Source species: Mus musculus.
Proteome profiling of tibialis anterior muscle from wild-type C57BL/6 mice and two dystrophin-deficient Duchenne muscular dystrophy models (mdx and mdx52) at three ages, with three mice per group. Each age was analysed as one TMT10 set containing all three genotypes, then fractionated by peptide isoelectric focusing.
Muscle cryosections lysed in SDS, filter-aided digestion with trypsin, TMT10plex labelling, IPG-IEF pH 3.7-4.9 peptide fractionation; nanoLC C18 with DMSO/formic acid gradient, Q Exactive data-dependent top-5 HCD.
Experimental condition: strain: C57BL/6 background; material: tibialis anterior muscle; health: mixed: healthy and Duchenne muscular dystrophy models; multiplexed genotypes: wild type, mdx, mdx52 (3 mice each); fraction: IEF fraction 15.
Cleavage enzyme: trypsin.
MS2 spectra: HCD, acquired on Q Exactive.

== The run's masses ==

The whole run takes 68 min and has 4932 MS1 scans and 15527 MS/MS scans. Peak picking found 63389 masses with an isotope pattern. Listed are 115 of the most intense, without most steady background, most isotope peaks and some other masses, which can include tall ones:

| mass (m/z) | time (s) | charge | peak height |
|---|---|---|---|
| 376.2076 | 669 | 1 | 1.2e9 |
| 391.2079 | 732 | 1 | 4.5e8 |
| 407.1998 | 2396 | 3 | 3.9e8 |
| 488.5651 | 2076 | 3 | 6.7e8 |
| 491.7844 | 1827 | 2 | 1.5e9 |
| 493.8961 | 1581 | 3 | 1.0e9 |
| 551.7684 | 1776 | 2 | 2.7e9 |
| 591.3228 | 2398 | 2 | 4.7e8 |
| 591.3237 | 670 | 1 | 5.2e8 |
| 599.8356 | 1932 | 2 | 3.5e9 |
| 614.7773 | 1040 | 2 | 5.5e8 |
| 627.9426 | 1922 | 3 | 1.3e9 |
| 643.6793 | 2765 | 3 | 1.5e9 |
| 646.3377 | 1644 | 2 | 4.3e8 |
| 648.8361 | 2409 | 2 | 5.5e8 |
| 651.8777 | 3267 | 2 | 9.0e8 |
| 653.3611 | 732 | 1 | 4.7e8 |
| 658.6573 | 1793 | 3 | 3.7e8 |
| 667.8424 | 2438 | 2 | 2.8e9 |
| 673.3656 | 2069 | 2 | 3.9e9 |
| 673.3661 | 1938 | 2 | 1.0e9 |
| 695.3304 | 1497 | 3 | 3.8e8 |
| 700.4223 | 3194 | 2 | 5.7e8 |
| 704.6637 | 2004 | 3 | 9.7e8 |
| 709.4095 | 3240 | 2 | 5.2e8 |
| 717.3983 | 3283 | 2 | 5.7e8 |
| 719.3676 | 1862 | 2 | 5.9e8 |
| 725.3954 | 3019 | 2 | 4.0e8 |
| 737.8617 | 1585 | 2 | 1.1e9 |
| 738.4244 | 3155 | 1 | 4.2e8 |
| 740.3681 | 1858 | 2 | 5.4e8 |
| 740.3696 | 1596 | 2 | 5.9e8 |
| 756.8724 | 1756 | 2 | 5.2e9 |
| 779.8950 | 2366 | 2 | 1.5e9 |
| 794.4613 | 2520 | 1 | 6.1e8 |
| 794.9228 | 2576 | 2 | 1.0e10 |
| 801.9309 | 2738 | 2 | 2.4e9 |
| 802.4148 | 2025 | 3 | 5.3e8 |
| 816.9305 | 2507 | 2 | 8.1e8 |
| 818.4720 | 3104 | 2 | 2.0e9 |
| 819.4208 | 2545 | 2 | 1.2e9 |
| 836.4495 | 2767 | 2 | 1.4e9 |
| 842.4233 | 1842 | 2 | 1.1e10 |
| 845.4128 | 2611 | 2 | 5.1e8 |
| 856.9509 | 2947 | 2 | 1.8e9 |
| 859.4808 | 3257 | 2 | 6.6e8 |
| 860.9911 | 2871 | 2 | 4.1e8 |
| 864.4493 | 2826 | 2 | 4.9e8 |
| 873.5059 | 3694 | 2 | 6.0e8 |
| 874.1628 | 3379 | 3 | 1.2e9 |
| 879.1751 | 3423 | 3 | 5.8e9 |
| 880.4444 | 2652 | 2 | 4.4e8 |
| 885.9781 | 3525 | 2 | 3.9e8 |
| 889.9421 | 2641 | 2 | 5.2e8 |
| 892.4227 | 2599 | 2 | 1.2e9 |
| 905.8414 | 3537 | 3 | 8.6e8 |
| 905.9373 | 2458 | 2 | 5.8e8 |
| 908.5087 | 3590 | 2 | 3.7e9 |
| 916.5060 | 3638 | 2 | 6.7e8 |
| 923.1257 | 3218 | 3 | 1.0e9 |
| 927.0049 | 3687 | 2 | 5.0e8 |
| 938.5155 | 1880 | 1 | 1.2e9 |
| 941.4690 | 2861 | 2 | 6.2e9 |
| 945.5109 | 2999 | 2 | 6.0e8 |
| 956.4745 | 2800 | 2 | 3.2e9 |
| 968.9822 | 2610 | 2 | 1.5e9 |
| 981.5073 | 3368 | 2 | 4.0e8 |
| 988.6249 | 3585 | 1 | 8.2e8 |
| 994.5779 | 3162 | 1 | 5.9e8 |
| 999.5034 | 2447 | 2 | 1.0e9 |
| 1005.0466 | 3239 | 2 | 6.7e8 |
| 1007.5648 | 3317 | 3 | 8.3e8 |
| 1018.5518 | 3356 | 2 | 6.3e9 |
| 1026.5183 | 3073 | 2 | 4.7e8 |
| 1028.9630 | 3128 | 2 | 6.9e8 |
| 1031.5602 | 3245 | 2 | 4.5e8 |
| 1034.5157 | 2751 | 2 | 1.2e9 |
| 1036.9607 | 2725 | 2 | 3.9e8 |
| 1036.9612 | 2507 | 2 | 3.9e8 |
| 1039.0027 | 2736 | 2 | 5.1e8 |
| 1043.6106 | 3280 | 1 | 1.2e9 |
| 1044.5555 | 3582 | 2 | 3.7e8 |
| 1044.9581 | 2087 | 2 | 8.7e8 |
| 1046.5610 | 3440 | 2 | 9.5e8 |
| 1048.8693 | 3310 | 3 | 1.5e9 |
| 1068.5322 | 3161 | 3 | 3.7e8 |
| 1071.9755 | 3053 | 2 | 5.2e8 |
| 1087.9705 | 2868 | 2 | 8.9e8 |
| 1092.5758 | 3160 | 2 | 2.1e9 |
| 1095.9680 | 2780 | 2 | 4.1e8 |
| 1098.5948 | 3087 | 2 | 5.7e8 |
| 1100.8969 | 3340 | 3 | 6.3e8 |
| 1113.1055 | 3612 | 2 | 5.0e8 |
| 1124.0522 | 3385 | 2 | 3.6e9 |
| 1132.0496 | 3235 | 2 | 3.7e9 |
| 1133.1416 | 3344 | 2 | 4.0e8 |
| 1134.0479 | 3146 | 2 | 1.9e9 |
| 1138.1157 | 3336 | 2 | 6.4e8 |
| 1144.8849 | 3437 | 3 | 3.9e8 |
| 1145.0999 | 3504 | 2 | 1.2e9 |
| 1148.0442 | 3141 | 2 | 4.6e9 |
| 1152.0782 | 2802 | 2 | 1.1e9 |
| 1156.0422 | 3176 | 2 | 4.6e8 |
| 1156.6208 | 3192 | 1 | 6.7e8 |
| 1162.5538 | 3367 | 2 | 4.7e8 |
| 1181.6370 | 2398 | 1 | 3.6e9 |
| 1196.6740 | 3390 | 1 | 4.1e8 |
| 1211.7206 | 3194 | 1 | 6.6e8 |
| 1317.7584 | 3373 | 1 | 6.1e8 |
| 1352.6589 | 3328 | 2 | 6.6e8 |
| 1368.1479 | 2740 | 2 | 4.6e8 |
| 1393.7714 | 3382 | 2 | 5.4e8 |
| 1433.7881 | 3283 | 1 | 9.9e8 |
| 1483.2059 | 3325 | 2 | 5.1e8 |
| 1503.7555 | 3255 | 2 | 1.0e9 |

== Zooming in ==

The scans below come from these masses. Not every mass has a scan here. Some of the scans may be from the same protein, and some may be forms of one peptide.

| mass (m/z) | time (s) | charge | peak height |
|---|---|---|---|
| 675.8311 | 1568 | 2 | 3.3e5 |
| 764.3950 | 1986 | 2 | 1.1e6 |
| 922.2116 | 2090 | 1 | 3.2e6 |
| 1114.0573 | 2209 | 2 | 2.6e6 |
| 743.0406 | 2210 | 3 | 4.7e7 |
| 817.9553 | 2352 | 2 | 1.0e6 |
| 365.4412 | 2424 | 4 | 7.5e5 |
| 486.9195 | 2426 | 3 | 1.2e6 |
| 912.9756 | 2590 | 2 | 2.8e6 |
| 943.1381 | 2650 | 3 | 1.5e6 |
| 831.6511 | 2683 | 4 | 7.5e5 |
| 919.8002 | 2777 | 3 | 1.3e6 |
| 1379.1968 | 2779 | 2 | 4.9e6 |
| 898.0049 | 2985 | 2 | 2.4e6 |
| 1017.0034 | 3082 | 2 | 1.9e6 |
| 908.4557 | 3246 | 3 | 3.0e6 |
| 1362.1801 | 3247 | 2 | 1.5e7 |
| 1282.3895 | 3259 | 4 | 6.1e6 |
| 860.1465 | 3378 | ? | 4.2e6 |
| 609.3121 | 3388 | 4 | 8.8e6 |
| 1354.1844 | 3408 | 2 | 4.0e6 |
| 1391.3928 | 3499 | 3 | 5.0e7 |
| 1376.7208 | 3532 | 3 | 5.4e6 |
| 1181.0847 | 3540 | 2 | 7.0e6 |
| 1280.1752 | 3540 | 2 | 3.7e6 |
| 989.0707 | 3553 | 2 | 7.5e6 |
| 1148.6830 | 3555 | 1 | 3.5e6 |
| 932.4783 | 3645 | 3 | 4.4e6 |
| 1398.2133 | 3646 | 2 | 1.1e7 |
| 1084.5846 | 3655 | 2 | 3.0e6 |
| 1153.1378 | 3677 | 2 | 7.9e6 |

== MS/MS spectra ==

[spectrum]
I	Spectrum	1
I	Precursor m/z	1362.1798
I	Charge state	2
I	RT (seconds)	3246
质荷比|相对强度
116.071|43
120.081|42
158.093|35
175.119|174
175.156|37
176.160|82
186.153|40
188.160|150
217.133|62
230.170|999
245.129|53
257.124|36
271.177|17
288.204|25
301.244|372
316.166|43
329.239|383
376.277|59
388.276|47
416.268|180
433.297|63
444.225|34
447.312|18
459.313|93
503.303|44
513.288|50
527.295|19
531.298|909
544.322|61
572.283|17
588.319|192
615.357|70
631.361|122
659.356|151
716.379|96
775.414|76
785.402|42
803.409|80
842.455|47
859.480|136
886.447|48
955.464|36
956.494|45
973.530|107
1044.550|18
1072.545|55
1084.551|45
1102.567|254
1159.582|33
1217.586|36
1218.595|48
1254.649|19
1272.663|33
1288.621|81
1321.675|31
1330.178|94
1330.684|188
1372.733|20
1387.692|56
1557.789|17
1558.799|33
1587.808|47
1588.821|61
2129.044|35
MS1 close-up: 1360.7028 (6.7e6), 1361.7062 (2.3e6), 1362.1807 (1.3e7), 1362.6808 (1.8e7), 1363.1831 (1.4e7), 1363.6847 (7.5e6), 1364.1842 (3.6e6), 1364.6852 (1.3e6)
Top candidate: [TMT6plex]-VSN[Deamidated]GAGSM[Oxidation]SVSLVADENPFAQGALR (confidence 0.99)
Ion assignments:
- Imm-F, 120.081
- y1-NH3, 158.093
- y1, 175.119
- internal PF-CO, 217.133
- whole tag, 230.170
- internal PF, 245.129
- internal AQG, 257.124
- y2-NH3, 271.177
- y2, 288.204
- a1, 301.244
- internal PFA, 316.166
- b1, 329.239
- a2, 388.276
- b2, 416.268
- internal PFAQ, 444.225
- a3, 503.303
- b3-H2O, 513.288
- y5-NH3, 527.295
- b3, 531.298
- y5, 544.322
- internal PFAQGA, 572.283
- b4, 588.319
- y6, 615.357
- a5, 631.361
- b5, 659.356
- b6, 716.379
- a7, 775.414
- b7-H2O, 785.402
- b7, 803.409
- y8-NH3, 842.455
- y8, 859.480
- b8-CH4SO, 886.447
- y9-NH3, 956.494
- y9, 973.530
- b10-CH4SO, 1072.545
- y10-H2O, 1084.551
- y10, 1102.567
- b11-CH4SO, 1159.582
- y11, 1217.586
- y11 isotope, 1218.595
- b12-CH4SO, 1272.663
- y12, 1288.621
- precursor-CH4SO++, 1330.178
- precursor-CH4SO++ isotope, 1330.684
- y13, 1387.692
- b15-CH4SO, 1557.789
- y15, 1587.808
- y15 isotope, 1588.821

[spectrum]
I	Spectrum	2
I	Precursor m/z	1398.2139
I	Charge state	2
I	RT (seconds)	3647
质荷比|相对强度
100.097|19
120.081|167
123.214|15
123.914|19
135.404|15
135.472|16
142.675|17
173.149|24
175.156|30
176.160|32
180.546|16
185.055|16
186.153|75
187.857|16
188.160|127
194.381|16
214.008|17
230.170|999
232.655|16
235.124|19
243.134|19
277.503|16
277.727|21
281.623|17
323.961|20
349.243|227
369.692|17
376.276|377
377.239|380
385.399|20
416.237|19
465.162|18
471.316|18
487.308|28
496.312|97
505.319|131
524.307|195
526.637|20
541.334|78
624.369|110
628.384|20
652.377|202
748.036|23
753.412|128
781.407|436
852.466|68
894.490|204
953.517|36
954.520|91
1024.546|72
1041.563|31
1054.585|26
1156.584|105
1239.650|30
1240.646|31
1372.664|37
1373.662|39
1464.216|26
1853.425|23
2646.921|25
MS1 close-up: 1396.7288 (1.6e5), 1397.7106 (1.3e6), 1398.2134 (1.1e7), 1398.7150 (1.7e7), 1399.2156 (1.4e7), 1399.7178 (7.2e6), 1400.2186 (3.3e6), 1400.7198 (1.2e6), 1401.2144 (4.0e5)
Top candidate: [TMT6plex]-FFQELFDSELASQATAEFEK[TMT6plex] (confidence 0.99)
Ion assignments:
- Imm-F, 120.081
- whole tag, 230.170
- internal EL, 243.134
- a1, 349.243
- y1, 376.276
- b1, 377.239
- y2-H2O, 487.308
- a2, 496.312
- y2, 505.319
- b2, 524.307
- a3, 624.369
- a4, 753.412
- b4, 781.407
- y5, 852.466
- b5, 894.490
- y6, 953.517
- y7, 1024.546
- b6, 1041.563
- b7, 1156.584
- y9, 1239.650
- y9 isotope, 1240.646
- b9, 1372.664
- b9 isotope, 1373.662

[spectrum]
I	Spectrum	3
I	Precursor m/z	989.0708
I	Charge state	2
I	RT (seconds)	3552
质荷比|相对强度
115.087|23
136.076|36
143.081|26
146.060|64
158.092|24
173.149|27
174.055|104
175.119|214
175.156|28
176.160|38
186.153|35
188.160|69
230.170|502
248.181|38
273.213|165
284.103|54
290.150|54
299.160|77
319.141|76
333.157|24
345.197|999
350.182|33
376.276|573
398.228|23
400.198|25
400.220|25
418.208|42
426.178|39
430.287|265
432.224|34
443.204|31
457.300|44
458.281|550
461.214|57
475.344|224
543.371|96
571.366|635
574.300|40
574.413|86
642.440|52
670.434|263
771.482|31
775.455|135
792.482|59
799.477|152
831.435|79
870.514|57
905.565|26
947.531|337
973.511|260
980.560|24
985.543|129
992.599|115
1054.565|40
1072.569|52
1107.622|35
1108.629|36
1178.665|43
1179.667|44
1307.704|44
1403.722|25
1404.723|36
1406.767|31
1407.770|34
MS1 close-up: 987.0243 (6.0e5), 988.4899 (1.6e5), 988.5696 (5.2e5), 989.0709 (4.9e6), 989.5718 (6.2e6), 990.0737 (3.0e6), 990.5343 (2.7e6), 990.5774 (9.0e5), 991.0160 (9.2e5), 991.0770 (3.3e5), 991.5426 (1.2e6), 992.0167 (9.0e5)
Top candidate: [TMT6plex]-DILVEADSLW[Dioxidation]VVK[TMT6plex] (confidence 0.90)
Ion assignments:
- whole tag, 230.170
- b1, 345.197
- y1, 376.276
- a2, 430.287
- b2, 458.281
- y2, 475.344
- a3, 543.371
- b3, 571.366
- y3, 574.413
- a4, 642.440
- b4, 670.434
- a5, 771.482
- y4-NH3, 775.455
- y4, 792.482
- b5, 799.477
- b6, 870.514
- y5, 905.565
- precursor-NH3++, 980.560
- b7, 985.543
- y6, 992.599
- b8-H2O, 1054.565
- b8, 1072.569
- y7, 1107.622
- y7 isotope, 1108.629
- y8, 1178.665
- y8 isotope, 1179.667
- y9, 1307.704
- b10, 1403.722
- b10 isotope, 1404.723
- y10, 1406.767
- y10 isotope, 1407.770

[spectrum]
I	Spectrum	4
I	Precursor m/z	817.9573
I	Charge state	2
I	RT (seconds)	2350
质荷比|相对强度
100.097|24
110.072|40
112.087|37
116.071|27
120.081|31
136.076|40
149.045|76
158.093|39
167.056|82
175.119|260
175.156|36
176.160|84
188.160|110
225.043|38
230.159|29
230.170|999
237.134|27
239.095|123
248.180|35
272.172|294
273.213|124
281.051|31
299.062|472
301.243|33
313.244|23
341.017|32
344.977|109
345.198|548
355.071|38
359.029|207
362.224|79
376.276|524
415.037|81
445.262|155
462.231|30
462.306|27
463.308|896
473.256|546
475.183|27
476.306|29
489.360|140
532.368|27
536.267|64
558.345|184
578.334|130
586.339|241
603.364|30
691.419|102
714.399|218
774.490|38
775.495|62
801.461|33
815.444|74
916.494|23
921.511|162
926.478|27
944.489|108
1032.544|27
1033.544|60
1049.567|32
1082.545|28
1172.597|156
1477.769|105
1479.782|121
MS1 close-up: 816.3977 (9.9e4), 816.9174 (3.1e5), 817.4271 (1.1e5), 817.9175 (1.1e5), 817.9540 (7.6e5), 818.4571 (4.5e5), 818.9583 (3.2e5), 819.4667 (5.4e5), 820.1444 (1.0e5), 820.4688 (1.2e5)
Top candidate: [TMT6plex]-DQIQTELDSK[TMT6plex] (confidence 0.99)
Ion assignments:
- whole tag, 230.170
- b1, 345.198
- y1, 376.276
- a2, 445.262
- y2, 463.308
- b2, 473.256
- a3, 558.345
- y3, 578.334
- b3, 586.339
- y4, 691.419
- b4, 714.399
- b5, 815.444
- a6, 916.494
- y6, 921.511
- b6-H2O, 926.478
- b6, 944.489
- y7-NH3, 1032.544
- y7, 1049.567
- b8, 1172.597

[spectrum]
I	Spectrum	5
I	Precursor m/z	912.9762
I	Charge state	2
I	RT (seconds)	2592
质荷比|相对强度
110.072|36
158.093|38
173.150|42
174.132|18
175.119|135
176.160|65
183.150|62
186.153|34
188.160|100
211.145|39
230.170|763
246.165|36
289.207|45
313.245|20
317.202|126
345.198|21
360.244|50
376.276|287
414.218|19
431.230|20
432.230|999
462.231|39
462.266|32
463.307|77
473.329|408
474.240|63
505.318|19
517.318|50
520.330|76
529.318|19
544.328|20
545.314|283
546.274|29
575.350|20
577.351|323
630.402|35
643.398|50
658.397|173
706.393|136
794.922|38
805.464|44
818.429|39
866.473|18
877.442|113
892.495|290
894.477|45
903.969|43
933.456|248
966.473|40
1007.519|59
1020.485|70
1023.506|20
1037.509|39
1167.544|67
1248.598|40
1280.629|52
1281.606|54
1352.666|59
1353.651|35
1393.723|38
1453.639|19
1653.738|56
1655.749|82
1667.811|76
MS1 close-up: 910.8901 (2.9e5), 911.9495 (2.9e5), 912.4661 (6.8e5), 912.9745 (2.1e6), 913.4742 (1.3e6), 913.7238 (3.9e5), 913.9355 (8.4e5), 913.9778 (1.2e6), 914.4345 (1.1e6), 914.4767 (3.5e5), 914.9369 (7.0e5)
Top candidate: [TMT6plex]-SDILC[Carbamidomethyl]DSVEGGSK[TMT6plex] (confidence 0.99)
Ion assignments:
- whole tag, 230.170
- a1, 289.207
- b1, 317.202
- y1, 376.276
- b2-H2O, 414.218
- b2, 432.230
- y2, 463.307
- a3, 517.318
- y3, 520.330
- b3, 545.314
- y4, 577.351
- a4, 630.402
- b4, 658.397
- y5, 706.393
- y6, 805.464
- b5, 818.429
- y7, 892.495
- precursor-H2O++, 903.969
- b6, 933.456
- y8, 1007.519
- b7, 1020.485
- y9, 1167.544
- b9, 1248.598
- y10, 1280.629
- y11, 1393.723

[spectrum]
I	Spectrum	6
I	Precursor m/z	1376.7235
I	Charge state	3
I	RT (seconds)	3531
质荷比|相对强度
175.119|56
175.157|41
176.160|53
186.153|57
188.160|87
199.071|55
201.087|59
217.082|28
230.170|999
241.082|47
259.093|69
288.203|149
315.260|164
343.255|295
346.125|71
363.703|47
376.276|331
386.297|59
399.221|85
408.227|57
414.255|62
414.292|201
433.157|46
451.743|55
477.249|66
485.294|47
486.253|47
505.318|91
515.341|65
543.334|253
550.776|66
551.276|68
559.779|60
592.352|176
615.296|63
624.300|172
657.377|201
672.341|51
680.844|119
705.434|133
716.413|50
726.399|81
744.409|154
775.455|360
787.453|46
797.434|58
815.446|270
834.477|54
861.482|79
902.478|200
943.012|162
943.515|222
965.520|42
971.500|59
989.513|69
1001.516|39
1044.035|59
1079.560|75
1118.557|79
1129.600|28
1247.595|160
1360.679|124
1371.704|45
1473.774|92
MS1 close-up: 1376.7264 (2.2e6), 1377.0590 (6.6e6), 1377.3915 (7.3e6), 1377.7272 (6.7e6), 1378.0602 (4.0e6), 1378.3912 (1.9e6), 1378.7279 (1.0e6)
Top candidate: [TMT6plex]-LAENSASSEELLVAEVGISDYGDK[TMT6plex]LNMELSEK[TMT6plex] (confidence 0.99)
Ion assignments:
- internal SE-H2O, 199.071
- internal AE, 201.087
- internal SE, 217.082
- whole tag, 230.170
- internal EE-H2O, 241.082
- internal EE, 259.093
- a1, 315.260
- b1, 343.255
- internal SEE, 346.125
- y1, 376.276
- a2, 386.297
- internal VAEV, 399.221
- b2, 414.292
- internal SSEE, 433.157
- y2, 505.318
- a3, 515.341
- b3, 543.334
- y3, 592.352
- b4, 657.377
- y4, 705.434
- a5, 716.413
- b5-H2O, 726.399
- b5, 744.409
- y9++, 775.455
- a6, 787.453
- b6-H2O, 797.434
- b6, 815.446
- y5, 834.477
- y11++, 861.482
- b7, 902.478
- y12++, 943.012
- y12++ isotope, 943.515
- y6, 965.520
- b8-H2O, 971.500
- b8, 989.513
- y14++, 1044.035
- y7, 1079.560
- b9, 1118.557
- b10, 1247.595
- b11, 1360.679
- b12, 1473.774

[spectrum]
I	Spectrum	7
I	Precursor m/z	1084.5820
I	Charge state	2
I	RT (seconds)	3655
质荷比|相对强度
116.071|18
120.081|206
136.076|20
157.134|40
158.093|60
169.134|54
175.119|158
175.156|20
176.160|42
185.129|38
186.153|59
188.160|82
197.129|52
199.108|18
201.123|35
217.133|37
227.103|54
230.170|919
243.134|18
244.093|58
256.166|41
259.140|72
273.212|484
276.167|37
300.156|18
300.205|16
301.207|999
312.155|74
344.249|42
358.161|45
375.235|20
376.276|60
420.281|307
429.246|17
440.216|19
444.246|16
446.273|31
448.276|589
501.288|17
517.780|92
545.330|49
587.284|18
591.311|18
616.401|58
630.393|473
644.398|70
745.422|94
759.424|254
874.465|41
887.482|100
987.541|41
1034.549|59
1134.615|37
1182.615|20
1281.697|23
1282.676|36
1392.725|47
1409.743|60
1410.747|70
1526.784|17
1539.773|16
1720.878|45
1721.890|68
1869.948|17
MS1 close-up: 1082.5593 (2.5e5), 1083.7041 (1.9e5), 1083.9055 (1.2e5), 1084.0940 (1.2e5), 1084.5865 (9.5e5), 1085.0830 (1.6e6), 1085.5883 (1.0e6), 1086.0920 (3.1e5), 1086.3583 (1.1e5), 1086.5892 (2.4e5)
Top candidate: [TMT6plex]-AFPVDQFFLEDALAVTR (confidence 0.99)
Ion assignments:
- Imm-F, 120.081
- internal AL-CO, 157.134
- y1-NH3, 158.093
- internal PV-CO, 169.134
- y1, 175.119
- internal AL, 185.129
- internal PV, 197.129
- internal VT, 201.123
- whole tag, 230.170
- internal LE, 243.134
- internal DQ, 244.093
- internal ALA, 256.166
- y2-NH3, 259.140
- a1, 273.212
- y2, 276.167
- internal DAL, 300.156
- b1, 301.207
- internal PVD, 312.155
- internal LED, 358.161
- y3, 375.235
- a2, 420.281
- y4-NH3, 429.246
- internal PVDQ, 440.216
- y4, 446.273
- b2, 448.276
- b3, 545.330
- internal PVDQF, 587.284
- a4, 616.401
- y6, 630.393
- b4, 644.398
- y7, 745.422
- b5, 759.424
- y8, 874.465
- b6, 887.482
- y9, 987.541
- b7, 1034.549
- y10, 1134.615
- y12-NH3, 1392.725
- y12, 1409.743
- y12 isotope, 1410.747
- y15, 1720.878
- y15 isotope, 1721.890

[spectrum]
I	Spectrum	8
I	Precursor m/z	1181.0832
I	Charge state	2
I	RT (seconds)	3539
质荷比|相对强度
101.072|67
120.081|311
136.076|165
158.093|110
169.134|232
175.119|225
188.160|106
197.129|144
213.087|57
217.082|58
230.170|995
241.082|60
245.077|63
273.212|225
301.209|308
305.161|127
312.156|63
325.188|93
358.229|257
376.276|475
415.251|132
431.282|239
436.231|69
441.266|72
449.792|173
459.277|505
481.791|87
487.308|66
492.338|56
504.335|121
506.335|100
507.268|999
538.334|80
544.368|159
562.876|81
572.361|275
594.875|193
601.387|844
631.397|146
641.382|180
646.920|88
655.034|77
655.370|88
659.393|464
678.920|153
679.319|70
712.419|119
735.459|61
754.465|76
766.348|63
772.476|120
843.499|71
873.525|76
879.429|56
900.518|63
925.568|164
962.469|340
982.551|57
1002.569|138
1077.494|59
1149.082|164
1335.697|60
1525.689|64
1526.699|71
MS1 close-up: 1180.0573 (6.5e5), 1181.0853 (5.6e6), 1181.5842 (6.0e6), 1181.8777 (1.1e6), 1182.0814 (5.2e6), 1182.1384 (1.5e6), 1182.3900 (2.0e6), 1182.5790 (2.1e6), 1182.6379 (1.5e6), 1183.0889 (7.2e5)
Top candidate: [TMT6plex]-AGTLSITEFADM[Oxidation]LSGN[Deamidated]AGGFR (confidence 0.99)
Ion assignments:
- Imm-F, 120.081
- y1-NH3, 158.093
- y1, 175.119
- whole tag, 230.170
- a1, 273.212
- b1, 301.209
- y2-NH3, 305.161
- b2, 358.229
- a3, 431.282
- y4, 436.231
- b3-H2O, 441.266
- b3, 459.277
- y5, 507.268
- a4, 544.368
- b4, 572.361
- a5, 631.397
- b5-H2O, 641.382
- b5, 659.393
- y7, 679.319
- b6-H2O, 754.465
- y8, 766.348
- b6, 772.476
- b7, 873.525
- y9, 879.429
- y10-CH4SO, 962.469
- b8, 1002.569
- y11-CH4SO, 1077.494
- precursor-CH4SO++, 1149.082
- b11, 1335.697
- y15-CH4SO, 1525.689
- y15-CH4SO isotope, 1526.699

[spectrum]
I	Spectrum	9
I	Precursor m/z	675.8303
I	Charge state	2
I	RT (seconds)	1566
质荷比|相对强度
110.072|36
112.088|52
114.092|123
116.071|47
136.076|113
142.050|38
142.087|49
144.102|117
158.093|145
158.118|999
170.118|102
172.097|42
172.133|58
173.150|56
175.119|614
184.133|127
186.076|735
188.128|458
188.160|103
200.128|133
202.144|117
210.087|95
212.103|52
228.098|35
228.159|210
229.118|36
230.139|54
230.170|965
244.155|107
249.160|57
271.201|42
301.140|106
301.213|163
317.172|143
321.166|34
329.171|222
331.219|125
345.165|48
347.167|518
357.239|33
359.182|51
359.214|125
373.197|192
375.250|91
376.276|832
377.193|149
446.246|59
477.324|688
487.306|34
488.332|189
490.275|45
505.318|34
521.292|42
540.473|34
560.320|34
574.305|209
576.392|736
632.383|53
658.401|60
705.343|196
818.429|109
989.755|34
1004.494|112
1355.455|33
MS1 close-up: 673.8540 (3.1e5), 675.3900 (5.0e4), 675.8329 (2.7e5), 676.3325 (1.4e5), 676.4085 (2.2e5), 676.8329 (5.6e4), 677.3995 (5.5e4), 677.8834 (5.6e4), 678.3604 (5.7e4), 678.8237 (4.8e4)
Top candidate: [TMT6plex]-ESQMLADGDR (confidence 0.80)
Ion assignments:
- Imm-R-NH3, 112.088
- y1-NH3, 158.093
- y1, 175.119
- whole tag, 230.170
- a1, 331.219
- y3, 347.167
- b1, 359.214
- b2, 446.246
- b3, 574.305
- b4, 705.343
- b5, 818.429
- b7, 1004.494

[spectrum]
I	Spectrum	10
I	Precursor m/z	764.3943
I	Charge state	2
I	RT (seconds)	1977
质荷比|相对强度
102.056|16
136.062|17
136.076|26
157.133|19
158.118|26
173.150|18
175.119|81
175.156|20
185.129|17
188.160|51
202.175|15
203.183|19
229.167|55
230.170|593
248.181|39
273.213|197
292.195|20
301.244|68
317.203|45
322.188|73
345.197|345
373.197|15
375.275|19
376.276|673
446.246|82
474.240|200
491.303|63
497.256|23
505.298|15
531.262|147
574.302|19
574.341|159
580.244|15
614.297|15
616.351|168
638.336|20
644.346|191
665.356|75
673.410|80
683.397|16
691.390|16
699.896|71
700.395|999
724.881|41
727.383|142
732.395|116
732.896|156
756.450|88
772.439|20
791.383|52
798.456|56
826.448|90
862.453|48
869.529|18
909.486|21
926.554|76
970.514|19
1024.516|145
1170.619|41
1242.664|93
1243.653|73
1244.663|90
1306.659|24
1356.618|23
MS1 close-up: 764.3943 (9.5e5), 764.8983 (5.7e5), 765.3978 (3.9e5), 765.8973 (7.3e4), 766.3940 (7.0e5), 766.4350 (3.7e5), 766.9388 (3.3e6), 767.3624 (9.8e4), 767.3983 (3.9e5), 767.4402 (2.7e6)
Top candidate: [TMT6plex]-DEGLM[Oxidation]VM[Oxidation]DK[TMT6plex] (confidence 0.99)
Ion assignments:
- Imm-E, 102.056
- whole tag, 230.170
- a1, 317.203
- b1, 345.197
- y1, 376.276
- a2, 446.246
- b2, 474.240
- y2, 491.303
- b3, 531.262
- y3-CH4SO, 574.341
- a4, 616.351
- y3, 638.336
- b4, 644.346
- y4-CH4SO, 673.410
- b5-CH4SO, 727.383
- precursor-CH4SO++, 732.395
- precursor-CH4SO++ isotope, 732.896
- b5, 791.383
- b6-CH4SO, 826.448

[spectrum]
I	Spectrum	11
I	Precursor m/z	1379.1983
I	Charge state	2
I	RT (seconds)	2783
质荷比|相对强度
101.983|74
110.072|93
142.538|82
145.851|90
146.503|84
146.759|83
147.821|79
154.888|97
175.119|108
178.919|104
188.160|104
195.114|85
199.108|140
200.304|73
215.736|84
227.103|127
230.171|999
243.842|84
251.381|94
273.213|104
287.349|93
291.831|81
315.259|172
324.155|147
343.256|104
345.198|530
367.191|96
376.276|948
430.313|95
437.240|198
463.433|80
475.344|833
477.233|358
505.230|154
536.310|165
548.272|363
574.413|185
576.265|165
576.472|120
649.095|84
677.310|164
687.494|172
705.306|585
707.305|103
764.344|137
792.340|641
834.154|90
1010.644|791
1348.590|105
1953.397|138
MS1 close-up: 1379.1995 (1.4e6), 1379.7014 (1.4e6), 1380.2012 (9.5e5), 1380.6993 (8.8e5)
Top candidate: [TMT6plex]-DC[Carbamidomethyl]AESPGVTSC[Carbamidomethyl]PEQPPEIVVK[TMT6plex] (confidence 0.99)
Ion assignments:
- internal PP, 195.114
- internal PE-CO, 199.108
- internal PE, 227.103
- whole tag, 230.171
- internal PPE, 324.155
- b1, 345.198
- y1, 376.276
- internal PPEI, 437.240
- y2, 475.344
- a2, 477.233
- b2, 505.230
- internal PPEIV, 536.310
- a3, 548.272
- y3, 574.413
- b3, 576.265
- a4, 677.310
- y4, 687.494
- b4, 705.306
- a5, 764.344
- b5, 792.340
- y7, 1010.644

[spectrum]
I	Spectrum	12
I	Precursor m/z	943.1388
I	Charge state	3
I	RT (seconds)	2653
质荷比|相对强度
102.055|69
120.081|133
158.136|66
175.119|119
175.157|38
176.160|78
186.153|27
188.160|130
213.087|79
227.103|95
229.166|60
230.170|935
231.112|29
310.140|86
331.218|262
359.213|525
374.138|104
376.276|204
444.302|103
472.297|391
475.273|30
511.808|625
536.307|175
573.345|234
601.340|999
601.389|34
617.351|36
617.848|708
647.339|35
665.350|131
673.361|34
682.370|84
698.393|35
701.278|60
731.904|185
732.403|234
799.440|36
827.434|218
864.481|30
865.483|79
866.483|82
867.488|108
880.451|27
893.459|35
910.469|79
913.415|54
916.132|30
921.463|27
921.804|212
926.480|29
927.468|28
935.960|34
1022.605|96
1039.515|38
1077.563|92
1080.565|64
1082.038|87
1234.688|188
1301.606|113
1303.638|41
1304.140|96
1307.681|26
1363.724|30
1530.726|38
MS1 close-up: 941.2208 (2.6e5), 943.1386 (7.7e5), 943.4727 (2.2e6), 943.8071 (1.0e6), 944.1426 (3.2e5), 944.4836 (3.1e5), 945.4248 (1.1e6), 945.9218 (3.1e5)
Top candidate: [TMT6plex]-ELEPEM[Oxidation]EFDVEPDK[TMT6plex]EC[Carbamidomethyl]K[TMT6plex] (confidence 0.99)
Ion assignments:
- Imm-E, 102.055
- Imm-F, 120.081
- internal PD, 213.087
- internal EP, 227.103
- whole tag, 230.170
- a1, 331.218
- b1, 359.213
- internal PEM[Oxidation], 374.138
- y1, 376.276
- a2, 444.302
- b2, 472.297
- y4++, 511.808
- y2, 536.307
- a3, 573.345
- b3, 601.340
- y6++, 617.848
- y3-H2O, 647.339
- y3, 665.350
- y7-H2O++, 673.361
- y7++, 682.370
- b4, 698.393
- y8++, 731.904
- y8++ isotope, 732.403
- a5, 799.440
- b5, 827.434
- b6-CH4SO, 910.469
- precursor-CH4SO+++, 921.804
- y11++, 927.468
- y4, 1022.605
- b7-CH4SO, 1039.515
- b14++, 1082.038
- y6, 1234.688
- b9-CH4SO, 1301.606
- y7, 1363.724

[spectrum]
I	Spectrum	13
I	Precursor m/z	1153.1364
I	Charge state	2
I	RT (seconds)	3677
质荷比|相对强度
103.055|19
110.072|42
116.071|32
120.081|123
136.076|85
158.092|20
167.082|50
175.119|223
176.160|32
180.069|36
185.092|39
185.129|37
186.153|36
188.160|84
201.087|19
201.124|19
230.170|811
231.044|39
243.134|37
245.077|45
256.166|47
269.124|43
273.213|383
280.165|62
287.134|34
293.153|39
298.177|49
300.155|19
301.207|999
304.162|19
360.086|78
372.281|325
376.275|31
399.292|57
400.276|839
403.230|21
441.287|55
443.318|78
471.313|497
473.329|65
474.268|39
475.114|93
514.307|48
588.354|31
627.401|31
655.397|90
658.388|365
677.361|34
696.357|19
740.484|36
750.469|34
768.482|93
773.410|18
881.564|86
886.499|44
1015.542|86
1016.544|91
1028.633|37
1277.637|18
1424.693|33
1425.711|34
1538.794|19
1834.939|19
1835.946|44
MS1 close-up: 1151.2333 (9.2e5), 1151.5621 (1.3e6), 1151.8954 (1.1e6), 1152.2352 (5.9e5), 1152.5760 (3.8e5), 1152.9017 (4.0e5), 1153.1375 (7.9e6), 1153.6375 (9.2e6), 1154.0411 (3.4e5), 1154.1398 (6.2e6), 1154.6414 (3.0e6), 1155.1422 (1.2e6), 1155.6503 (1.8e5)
Top candidate: [TMT6plex]-AVAPSIIFFDELDALAVER (confidence 0.99)
Ion assignments:
- Imm-F, 120.081
- y1-NH3, 158.092
- internal PS-H2O, 167.082
- y1, 175.119
- internal PS, 185.092
- internal AL, 185.129
- internal SI, 201.124
- whole tag, 230.170
- internal EL, 243.134
- internal DE, 245.077
- internal ALA, 256.166
- a1, 273.213
- internal PSI-H2O, 280.165
- y2-NH3, 287.134
- internal PSI, 298.177
- internal LDA, 300.155
- b1, 301.207
- y2, 304.162
- a2, 372.281
- b2, 400.276
- y3, 403.230
- a3, 443.318
- b3, 471.313
- y4, 474.268
- a5, 627.401
- b5, 655.397
- y6, 658.388
- a6, 740.484
- b6-H2O, 750.469
- b6, 768.482
- y7, 773.410
- b7, 881.564
- y8, 886.499
- y9, 1015.542
- y9 isotope, 1016.544
- b8, 1028.633
- y11, 1277.637
- y12, 1424.693

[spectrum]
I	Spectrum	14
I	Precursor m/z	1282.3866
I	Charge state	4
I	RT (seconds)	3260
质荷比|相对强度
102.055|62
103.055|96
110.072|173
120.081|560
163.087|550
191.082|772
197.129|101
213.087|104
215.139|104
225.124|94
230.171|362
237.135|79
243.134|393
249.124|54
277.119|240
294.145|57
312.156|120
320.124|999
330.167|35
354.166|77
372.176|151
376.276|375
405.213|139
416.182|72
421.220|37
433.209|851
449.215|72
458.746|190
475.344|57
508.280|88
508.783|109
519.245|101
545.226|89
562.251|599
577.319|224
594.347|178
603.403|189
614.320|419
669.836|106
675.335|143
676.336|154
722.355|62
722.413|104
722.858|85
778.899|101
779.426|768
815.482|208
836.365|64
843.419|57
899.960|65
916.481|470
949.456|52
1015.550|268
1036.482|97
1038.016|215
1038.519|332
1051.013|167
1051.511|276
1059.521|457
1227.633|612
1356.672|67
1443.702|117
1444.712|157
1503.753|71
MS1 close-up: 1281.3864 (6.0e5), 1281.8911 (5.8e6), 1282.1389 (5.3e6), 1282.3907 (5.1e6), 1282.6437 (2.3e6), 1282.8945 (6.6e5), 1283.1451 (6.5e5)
Top candidate: none found

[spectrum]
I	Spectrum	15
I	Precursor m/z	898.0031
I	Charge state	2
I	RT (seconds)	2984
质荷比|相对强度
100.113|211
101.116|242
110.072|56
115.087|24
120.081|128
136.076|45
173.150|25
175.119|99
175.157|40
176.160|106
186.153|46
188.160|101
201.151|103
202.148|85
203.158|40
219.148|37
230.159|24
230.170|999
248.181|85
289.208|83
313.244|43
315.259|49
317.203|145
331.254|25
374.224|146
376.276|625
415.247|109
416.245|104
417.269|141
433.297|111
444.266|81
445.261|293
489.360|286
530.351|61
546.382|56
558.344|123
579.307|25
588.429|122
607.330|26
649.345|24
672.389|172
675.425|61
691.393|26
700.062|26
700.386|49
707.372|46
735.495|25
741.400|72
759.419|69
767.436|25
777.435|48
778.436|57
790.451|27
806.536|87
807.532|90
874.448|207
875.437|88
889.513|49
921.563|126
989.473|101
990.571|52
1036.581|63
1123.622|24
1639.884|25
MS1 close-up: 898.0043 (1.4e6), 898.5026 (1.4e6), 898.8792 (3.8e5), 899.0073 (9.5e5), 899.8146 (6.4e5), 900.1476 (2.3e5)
Top candidate: [TMT6plex]-SGALNSN[Deamidated]DAFVLK[TMT6plex] (confidence 0.99)
Ion assignments:
- Imm-F, 120.081
- whole tag, 230.170
- a1, 289.208
- b1, 317.203
- b2, 374.224
- y1, 376.276
- a3, 417.269
- b3, 445.261
- y2, 489.360
- a4, 530.351
- b4, 558.344
- y3, 588.429
- b5, 672.389
- y4, 735.495
- b6, 759.419
- y5, 806.536
- b7, 874.448
- y6, 921.563
- b8, 989.473
- y7, 1036.581
- y8, 1123.622

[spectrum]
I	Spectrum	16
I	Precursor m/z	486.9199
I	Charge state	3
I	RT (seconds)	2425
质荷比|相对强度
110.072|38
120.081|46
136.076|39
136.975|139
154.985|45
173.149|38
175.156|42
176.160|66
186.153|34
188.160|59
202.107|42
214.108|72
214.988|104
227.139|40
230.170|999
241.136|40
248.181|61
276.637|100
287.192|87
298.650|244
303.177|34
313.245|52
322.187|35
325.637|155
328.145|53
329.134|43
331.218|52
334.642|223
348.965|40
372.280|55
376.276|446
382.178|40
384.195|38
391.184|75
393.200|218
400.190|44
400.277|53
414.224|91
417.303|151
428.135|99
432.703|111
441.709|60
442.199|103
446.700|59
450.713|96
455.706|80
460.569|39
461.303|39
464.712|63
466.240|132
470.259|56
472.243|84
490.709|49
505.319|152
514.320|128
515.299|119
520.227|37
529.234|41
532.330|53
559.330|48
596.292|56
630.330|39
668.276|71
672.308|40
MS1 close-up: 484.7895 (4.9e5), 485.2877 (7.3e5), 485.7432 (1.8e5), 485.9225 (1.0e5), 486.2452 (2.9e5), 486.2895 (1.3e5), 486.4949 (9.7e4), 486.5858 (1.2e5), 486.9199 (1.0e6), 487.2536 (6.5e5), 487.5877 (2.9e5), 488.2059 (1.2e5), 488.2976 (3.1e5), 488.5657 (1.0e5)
Top candidate: [TMT6plex]-TIDDLEEK[TMT6plex] with a calcium ion in place of two protons (+37.947 Da) (unlocalised) (confidence 0.85)
Ion assignments:
- whole tag, 230.170
- y3-NH3++, 328.145
- b1, 331.218
- y1, 376.276
- y4-H2O++, 384.195
- y4++, 393.200
- y5-H2O++, 441.709
- y5-NH3++, 442.199
- y5++, 450.713
- b3, 559.330
- y3, 672.308

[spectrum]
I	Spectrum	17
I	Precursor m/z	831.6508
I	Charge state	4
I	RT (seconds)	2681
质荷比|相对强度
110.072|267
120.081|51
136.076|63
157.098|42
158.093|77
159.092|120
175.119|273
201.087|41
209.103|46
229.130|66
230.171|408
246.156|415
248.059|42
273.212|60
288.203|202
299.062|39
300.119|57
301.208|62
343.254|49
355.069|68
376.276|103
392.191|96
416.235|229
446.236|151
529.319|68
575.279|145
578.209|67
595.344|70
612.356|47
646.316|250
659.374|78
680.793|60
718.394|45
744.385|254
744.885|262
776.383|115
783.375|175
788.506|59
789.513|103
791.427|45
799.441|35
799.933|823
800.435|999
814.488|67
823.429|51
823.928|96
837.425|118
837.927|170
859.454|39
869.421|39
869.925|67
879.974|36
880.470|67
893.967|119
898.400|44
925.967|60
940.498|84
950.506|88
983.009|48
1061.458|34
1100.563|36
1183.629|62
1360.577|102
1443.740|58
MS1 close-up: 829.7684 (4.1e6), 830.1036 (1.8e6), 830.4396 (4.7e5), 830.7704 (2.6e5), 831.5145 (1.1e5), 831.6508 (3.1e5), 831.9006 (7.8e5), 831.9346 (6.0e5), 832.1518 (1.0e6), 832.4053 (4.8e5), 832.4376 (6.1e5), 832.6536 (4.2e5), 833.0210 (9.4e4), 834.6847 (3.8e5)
Top candidate: [TMT6plex]-M[Oxidation]DK[Succinyl]EETK[TMT6plex]DWILPSDYDHAEAEAR (confidence 0.50)
Ion assignments:
- Imm-H, 110.072
- Imm-Y, 136.076
- y1-NH3, 158.093
- Imm-W, 159.092
- y1, 175.119
- y2-NH3, 229.130
- whole tag, 230.171
- y2, 246.156
- internal PSD, 300.119
- y7++, 392.191
- y4, 446.236
- y5, 575.279
- internal PSDYD, 578.209
- y6, 646.316
- internal K[TMT6plex]DW, 659.374
- y12++, 680.793
- b8++, 776.383
- y7, 783.375
- b9++, 869.421
- b9++ isotope, 869.925
- y8, 898.400
- b10++, 925.967
- y9, 1061.458
- y12, 1360.577

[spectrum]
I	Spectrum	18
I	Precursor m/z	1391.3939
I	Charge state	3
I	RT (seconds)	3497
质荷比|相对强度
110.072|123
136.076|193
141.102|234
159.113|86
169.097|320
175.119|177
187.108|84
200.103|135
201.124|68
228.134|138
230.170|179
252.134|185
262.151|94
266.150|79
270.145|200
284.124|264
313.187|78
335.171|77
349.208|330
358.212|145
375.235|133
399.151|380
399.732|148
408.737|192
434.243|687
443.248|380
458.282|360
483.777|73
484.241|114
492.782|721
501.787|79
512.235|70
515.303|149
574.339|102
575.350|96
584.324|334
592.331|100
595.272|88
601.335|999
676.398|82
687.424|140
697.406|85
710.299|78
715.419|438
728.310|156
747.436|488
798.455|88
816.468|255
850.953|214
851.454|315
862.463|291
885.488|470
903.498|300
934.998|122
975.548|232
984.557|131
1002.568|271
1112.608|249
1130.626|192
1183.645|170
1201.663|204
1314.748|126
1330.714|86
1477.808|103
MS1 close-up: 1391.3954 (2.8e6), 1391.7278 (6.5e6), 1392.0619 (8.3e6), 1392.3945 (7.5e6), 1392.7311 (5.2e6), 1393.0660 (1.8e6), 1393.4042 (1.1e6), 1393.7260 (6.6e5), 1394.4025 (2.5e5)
Top candidate: [TMT6plex]-K[Succinyl]GSITSVQAIYVPADDLTDPAPATTFAHLDATTVLSR (confidence 0.90)
Ion assignments:
- Imm-H, 110.072
- Imm-Y, 136.076
- internal PA-CO, 141.102
- internal SV-CO, 159.113
- internal PA, 169.097
- y1, 175.119
- internal SV, 187.108
- internal QA, 200.103
- internal SI, 201.124
- internal VQ, 228.134
- whole tag, 230.170
- internal PAT-H2O, 252.134
- y2, 262.151
- internal PAP, 266.150
- internal PAT, 270.145
- internal PAD, 284.124
- internal QAI, 313.187
- b4-H2O++, 349.208
- b4++, 358.212
- y3, 375.235
- internal PADD, 399.151
- b5-H2O++, 399.732
- b5++, 408.737
- b6-H2O++, 443.248
- b1, 458.282
- b7-H2O++, 492.782
- b7++, 501.787
- internal PADDL, 512.235
- b2, 515.303
- a3, 574.339
- y5, 575.350
- b3-H2O, 584.324
- y11++, 592.331
- b9++, 601.335
- y6, 676.398
- a4, 687.424
- b4-H2O, 697.406
- b4, 715.419
- y7, 747.436
- b5-H2O, 798.455
- b5, 816.468
- y16++, 850.953
- y16++ isotope, 851.454
- y8, 862.463
- b6-H2O, 885.488
- b6, 903.498
- y18++, 934.998
- y9, 975.548
- b7-H2O, 984.557
- b7, 1002.568
- y10, 1112.608
- b8, 1130.626
- y11, 1183.645
- b9, 1201.663
- b10, 1314.748
- y12, 1330.714
- b11, 1477.808

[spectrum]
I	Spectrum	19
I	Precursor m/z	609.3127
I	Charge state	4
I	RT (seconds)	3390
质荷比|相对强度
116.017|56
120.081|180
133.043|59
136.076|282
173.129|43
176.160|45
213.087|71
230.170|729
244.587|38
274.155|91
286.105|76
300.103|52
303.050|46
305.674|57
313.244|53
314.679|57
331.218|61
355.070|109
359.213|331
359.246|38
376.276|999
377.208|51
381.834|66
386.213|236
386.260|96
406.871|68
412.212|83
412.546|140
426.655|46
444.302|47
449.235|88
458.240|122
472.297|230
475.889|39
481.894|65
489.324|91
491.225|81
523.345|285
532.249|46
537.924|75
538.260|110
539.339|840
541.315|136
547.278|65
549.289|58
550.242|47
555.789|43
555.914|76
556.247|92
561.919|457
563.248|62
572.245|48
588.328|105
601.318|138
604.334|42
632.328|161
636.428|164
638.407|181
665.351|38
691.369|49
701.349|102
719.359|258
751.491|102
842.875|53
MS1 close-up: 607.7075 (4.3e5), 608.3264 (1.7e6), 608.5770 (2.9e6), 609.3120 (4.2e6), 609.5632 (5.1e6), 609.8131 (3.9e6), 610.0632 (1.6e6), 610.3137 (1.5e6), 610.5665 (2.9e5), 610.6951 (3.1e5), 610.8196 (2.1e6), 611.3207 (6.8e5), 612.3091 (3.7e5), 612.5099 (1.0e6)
Top candidate: [TMT6plex]-ELC[Carbamidomethyl]SLASDLSQPDLVYK[TMT6plex] plus a calcium ion in place of two protons (+37.947 Da), site not determined (confidence 0.90)
Ion assignments:
- Imm-C(cam), 133.043
- Imm-Y, 136.076
- whole tag, 230.170
- a1, 331.218
- b1, 359.213
- y1-NH3, 359.246
- y1, 376.276
- a2, 444.302
- b2, 472.297
- y2, 539.339
- a3, 604.334
- b3, 632.328
- y3, 638.407
- y9++, 665.351
- a4, 691.369
- b4-H2O, 701.349
- b4, 719.359
- y4, 751.491

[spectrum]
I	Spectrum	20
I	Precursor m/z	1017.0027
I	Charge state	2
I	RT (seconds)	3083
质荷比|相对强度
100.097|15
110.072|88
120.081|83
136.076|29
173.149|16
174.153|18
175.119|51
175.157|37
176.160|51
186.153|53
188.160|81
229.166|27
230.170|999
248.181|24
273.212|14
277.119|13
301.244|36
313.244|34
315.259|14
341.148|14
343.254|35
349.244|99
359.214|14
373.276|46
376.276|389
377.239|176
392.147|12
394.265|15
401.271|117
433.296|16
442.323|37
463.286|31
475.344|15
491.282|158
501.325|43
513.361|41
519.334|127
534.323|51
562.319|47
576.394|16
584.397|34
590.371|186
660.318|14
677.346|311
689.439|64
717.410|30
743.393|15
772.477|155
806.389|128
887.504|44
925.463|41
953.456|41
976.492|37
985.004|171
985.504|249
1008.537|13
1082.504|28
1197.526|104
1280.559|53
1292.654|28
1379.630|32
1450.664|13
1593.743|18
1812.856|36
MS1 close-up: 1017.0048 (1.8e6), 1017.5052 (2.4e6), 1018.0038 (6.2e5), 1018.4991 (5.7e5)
Top candidate: [TMT6plex]-FNADEFEDM[Oxidation]VAE[Methyl]K[TMT6plex] (confidence 0.90)
Ion assignments:
- Imm-F, 120.081
- whole tag, 230.170
- internal EF, 277.119
- a1, 349.244
- y1, 376.276
- b1, 377.239
- internal DEF, 392.147
- a2, 463.286
- b2, 491.282
- y2-H2O, 501.325
- y2, 519.334
- a3, 534.323
- b3, 562.319
- y3, 590.371
- b4-NH3, 660.318
- b4, 677.346
- y4, 689.439
- y5-CH4SO, 772.477
- b5, 806.389
- y6-CH4SO, 887.504
- a6, 925.463
- b6, 953.456
- precursor-CH4SO++, 985.004
- precursor-CH4SO++ isotope, 985.504
- b7, 1082.504
- b8, 1197.526
- b9-CH4SO, 1280.559
- y9-CH4SO, 1292.654
- b10-CH4SO, 1379.630
- b11-CH4SO, 1450.664

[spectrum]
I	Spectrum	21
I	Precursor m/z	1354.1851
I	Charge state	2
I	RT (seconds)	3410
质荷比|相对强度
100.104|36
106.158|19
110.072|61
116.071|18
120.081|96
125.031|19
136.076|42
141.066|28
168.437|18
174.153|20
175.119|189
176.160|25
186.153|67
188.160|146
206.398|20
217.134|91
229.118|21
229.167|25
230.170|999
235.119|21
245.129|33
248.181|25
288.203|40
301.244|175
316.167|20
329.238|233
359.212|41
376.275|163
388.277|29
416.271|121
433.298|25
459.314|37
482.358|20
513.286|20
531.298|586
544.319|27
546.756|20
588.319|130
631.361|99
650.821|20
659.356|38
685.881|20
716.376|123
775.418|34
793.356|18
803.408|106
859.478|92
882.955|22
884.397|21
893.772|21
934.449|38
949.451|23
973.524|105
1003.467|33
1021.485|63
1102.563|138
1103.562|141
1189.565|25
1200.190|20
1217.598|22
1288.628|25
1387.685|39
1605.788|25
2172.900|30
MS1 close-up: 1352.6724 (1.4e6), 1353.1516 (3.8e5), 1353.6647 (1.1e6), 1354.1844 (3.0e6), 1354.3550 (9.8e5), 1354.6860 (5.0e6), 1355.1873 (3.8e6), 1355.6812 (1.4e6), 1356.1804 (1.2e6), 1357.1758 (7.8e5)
Compared with scan 1, the neutral mass is about 15.99 Da lighter. Recurring here: that scan's y2, y5, y8, y9, y10, y11, y12 and y13.
Top candidate: [TMT6plex]-VSN[Deamidated]GAGSMSVSLVADENPFAQGALR (confidence 0.99)
Ion assignments:
- Imm-F, 120.081
- y1, 175.119
- internal PF-CO, 217.134
- whole tag, 230.170
- internal PF, 245.129
- y2, 288.203
- a1, 301.244
- internal PFA, 316.167
- b1, 329.238
- a2, 388.277
- b2, 416.271
- b3-H2O, 513.286
- b3, 531.298
- y5, 544.319
- b4, 588.319
- a5, 631.361
- b5, 659.356
- b6, 716.376
- a7, 775.418
- b7, 803.408
- y8, 859.478
- b8, 934.449
- y9, 973.524
- b9-H2O, 1003.467
- b9, 1021.485
- y10, 1102.563
- y10 isotope, 1103.562
- b11-H2O, 1189.565
- y11, 1217.598
- y12, 1288.628
- y13, 1387.685
- b15, 1605.788

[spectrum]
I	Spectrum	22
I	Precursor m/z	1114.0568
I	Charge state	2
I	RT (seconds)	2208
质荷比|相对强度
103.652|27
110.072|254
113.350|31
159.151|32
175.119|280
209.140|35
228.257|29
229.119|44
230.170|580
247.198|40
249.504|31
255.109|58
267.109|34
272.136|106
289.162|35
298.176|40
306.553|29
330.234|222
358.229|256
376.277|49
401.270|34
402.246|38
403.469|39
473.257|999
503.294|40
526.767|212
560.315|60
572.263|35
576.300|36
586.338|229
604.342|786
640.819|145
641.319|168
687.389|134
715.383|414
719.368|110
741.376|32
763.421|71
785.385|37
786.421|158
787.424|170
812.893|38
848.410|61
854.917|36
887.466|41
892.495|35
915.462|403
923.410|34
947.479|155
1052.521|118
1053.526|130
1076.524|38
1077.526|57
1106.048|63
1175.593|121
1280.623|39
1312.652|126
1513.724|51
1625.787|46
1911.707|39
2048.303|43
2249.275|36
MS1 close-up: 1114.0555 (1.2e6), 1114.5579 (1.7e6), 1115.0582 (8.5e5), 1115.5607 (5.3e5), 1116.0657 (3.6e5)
Top candidate: [TMT6plex]-QDLEAEHVEVEDTTLNR (confidence 0.99)
Ion assignments:
- Imm-H, 110.072
- y1, 175.119
- internal DL, 229.119
- whole tag, 230.170
- internal EH, 267.109
- y2-NH3, 272.136
- y2, 289.162
- a1, 330.234
- b1, 358.229
- y3, 402.246
- b2, 473.257
- y4, 503.294
- b8++, 576.300
- b3, 586.338
- y5, 604.342
- b9++, 640.819
- b9++ isotope, 641.319
- a4, 687.389
- b4, 715.383
- y6, 719.368
- b5, 786.421
- y7, 848.410
- a6, 887.466
- b6, 915.462
- y8, 947.479
- b7, 1052.521
- b7 isotope, 1053.526
- y9, 1076.524
- y10, 1175.593
- b9, 1280.623
- y11, 1312.652

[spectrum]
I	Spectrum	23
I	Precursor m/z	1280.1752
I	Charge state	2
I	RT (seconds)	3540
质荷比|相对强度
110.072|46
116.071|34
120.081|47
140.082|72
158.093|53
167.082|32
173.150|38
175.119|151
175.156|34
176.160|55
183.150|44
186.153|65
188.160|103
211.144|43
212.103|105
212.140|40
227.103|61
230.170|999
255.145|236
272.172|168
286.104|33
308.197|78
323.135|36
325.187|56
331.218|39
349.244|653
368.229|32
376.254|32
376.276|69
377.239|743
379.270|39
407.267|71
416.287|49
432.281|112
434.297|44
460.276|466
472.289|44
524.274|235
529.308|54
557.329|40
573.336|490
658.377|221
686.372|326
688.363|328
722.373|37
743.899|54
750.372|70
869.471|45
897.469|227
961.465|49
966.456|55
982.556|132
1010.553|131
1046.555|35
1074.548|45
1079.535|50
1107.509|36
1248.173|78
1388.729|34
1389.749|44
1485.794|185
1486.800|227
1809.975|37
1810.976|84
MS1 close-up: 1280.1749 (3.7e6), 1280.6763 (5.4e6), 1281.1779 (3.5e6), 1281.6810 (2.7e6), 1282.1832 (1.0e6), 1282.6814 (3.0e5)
Top candidate: [TMT6plex]-FM[Oxidation]PEPNLPPLVLYDDTSLPR (confidence 0.99)
Ion assignments:
- Imm-F, 120.081
- y1-NH3, 158.093
- y1, 175.119
- internal LP-CO, 183.150
- internal LP, 211.144
- internal PN, 212.103
- internal PE, 227.103
- whole tag, 230.170
- y2-NH3, 255.145
- y2, 272.172
- internal LPP, 308.197
- internal PNL, 325.187
- a1, 349.244
- y3-NH3, 368.229
- b1, 377.239
- internal PPLV, 407.267
- b2-CH4SO, 460.276
- y4, 472.289
- b2, 524.274
- b3-CH4SO, 557.329
- y5, 573.336
- b4-CH4SO, 686.372
- y6, 688.363
- a4, 722.373
- b4, 750.372
- b6-CH4SO, 897.469
- b6, 961.465
- y8, 966.456
- b7-CH4SO, 1010.553
- a7, 1046.555
- b7, 1074.548
- y9, 1079.535
- precursor-CH4SO++, 1248.173
- y13, 1485.794
- y13 isotope, 1486.800
- y16, 1809.975

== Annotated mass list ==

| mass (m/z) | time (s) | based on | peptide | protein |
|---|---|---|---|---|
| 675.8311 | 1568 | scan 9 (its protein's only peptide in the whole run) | [TMT6plex]-ESQMLADGDR (uncertain) | Mideas, if the peptide is right (rests on one peptide) |
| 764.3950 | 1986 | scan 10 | [TMT6plex]-DEGLM[Oxidation]VM[Oxidation]DK[TMT6plex] | Asph |
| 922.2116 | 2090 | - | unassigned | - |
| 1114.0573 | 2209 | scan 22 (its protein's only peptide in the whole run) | [TMT6plex]-QDLEAEHVEVEDTTLNR | Bola2 (rests on one peptide) |
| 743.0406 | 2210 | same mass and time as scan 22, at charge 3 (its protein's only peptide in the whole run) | [TMT6plex]-QDLEAEHVEVEDTTLNR | Bola2 (rests on one peptide) |
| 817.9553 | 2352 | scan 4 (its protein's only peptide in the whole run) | [TMT6plex]-DQIQTELDSK[TMT6plex] | Snx7 (rests on one peptide) |
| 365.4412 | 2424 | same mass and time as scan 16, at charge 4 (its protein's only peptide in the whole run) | [TMT6plex]-TIDDLEEK[TMT6plex] with a calcium ion in place of two protons (+37.947 Da) (unlocalised) | Tpm4 (rests on one peptide) |
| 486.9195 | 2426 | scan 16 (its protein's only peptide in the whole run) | [TMT6plex]-TIDDLEEK[TMT6plex] with a calcium ion in place of two protons (+37.947 Da); the site is not settled | Tpm4 (rests on one peptide) |
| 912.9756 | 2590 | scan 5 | [TMT6plex]-SDILC[Carbamidomethyl]DSVEGGSK[TMT6plex] | Map4 |
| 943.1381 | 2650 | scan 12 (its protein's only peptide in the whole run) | [TMT6plex]-ELEPEM[Oxidation]EFDVEPDK[TMT6plex]EC[Carbamidomethyl]K[TMT6plex] | Pnn (rests on one peptide) |
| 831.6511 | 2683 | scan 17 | [TMT6plex]-M[Oxidation]DK[Succinyl]EETK[TMT6plex]DWILPSDYDHAEAEAR (uncertain) | Calu, if the peptide is right |
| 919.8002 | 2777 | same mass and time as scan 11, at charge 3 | [TMT6plex]-DC[Carbamidomethyl]AESPGVTSC[Carbamidomethyl]PEQPPEIVVK[TMT6plex] | Map4 |
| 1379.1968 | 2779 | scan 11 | [TMT6plex]-DC[Carbamidomethyl]AESPGVTSC[Carbamidomethyl]PEQPPEIVVK[TMT6plex] | Map4 |
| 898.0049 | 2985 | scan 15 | [TMT6plex]-SGALNSN[Deamidated]DAFVLK[TMT6plex] | Gsn |
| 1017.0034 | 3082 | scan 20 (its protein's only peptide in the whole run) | [TMT6plex]-FNADEFEDM[Oxidation]VAE[Methyl]K[TMT6plex] | Uncharacterized protein (Q3THJ6) (rests on one peptide) |
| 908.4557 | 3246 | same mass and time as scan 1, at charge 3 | [TMT6plex]-VSN[Deamidated]GAGSM[Oxidation]SVSLVADENPFAQGALR | Gsn |
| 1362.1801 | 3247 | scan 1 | [TMT6plex]-VSN[Deamidated]GAGSM[Oxidation]SVSLVADENPFAQGALR | Gsn |
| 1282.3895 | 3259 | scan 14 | unassigned | - |
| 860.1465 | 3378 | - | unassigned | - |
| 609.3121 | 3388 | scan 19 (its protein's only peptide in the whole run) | [TMT6plex]-ELC[Carbamidomethyl]SLASDLSQPDLVYK[TMT6plex] with a calcium ion in place of two protons (+37.947 Da); the site is not settled | Ecpas (rests on one peptide) |
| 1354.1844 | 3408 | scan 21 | [TMT6plex]-VSN[Deamidated]GAGSMSVSLVADENPFAQGALR | Gsn |
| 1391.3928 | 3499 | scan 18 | [TMT6plex]-K[Succinyl]GSITSVQAIYVPADDLTDPAPATTFAHLDATTVLSR | Atp5f1b |
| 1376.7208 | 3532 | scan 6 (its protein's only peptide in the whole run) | [TMT6plex]-LAENSASSEELLVAEVGISDYGDK[TMT6plex]LNMELSEK[TMT6plex] | Erp29 (rests on one peptide) |
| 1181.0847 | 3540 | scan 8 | [TMT6plex]-AGTLSITEFADM[Oxidation]LSGN[Deamidated]AGGFR | Plec |
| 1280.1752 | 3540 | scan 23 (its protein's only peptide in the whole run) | [TMT6plex]-FM[Oxidation]PEPNLPPLVLYDDTSLPR | Gatb (rests on one peptide) |
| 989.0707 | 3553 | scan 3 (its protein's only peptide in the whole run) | [TMT6plex]-DILVEADSLW[Dioxidation]VVK[TMT6plex] | Stk38 (rests on one peptide) |
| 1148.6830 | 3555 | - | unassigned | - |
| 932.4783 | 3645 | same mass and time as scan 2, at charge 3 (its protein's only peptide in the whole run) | [TMT6plex]-FFQELFDSELASQATAEFEK[TMT6plex] | Pex19 (rests on one peptide) |
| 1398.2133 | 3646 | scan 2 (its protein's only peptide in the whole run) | [TMT6plex]-FFQELFDSELASQATAEFEK[TMT6plex] | Pex19 (rests on one peptide) |
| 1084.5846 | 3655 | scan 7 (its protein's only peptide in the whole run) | [TMT6plex]-AFPVDQFFLEDALAVTR | Dhx57 (rests on one peptide) |
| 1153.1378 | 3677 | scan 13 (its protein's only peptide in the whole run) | [TMT6plex]-AVAPSIIFFDELDALAVER | Afg2a (rests on one peptide) |

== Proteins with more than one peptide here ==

- Scans 1, 15 and 21: 2 peptides of Gelsolin (Gsn, P13020). These scans cover residues 301-325 and 583-595 of its 780 residues.
- Scans 5 and 11: 2 peptides of Microtubule-associated protein (Map4, A0A0G2JFH2). These scans cover residues 196-216 and 1009-1021 of its 1441 residues.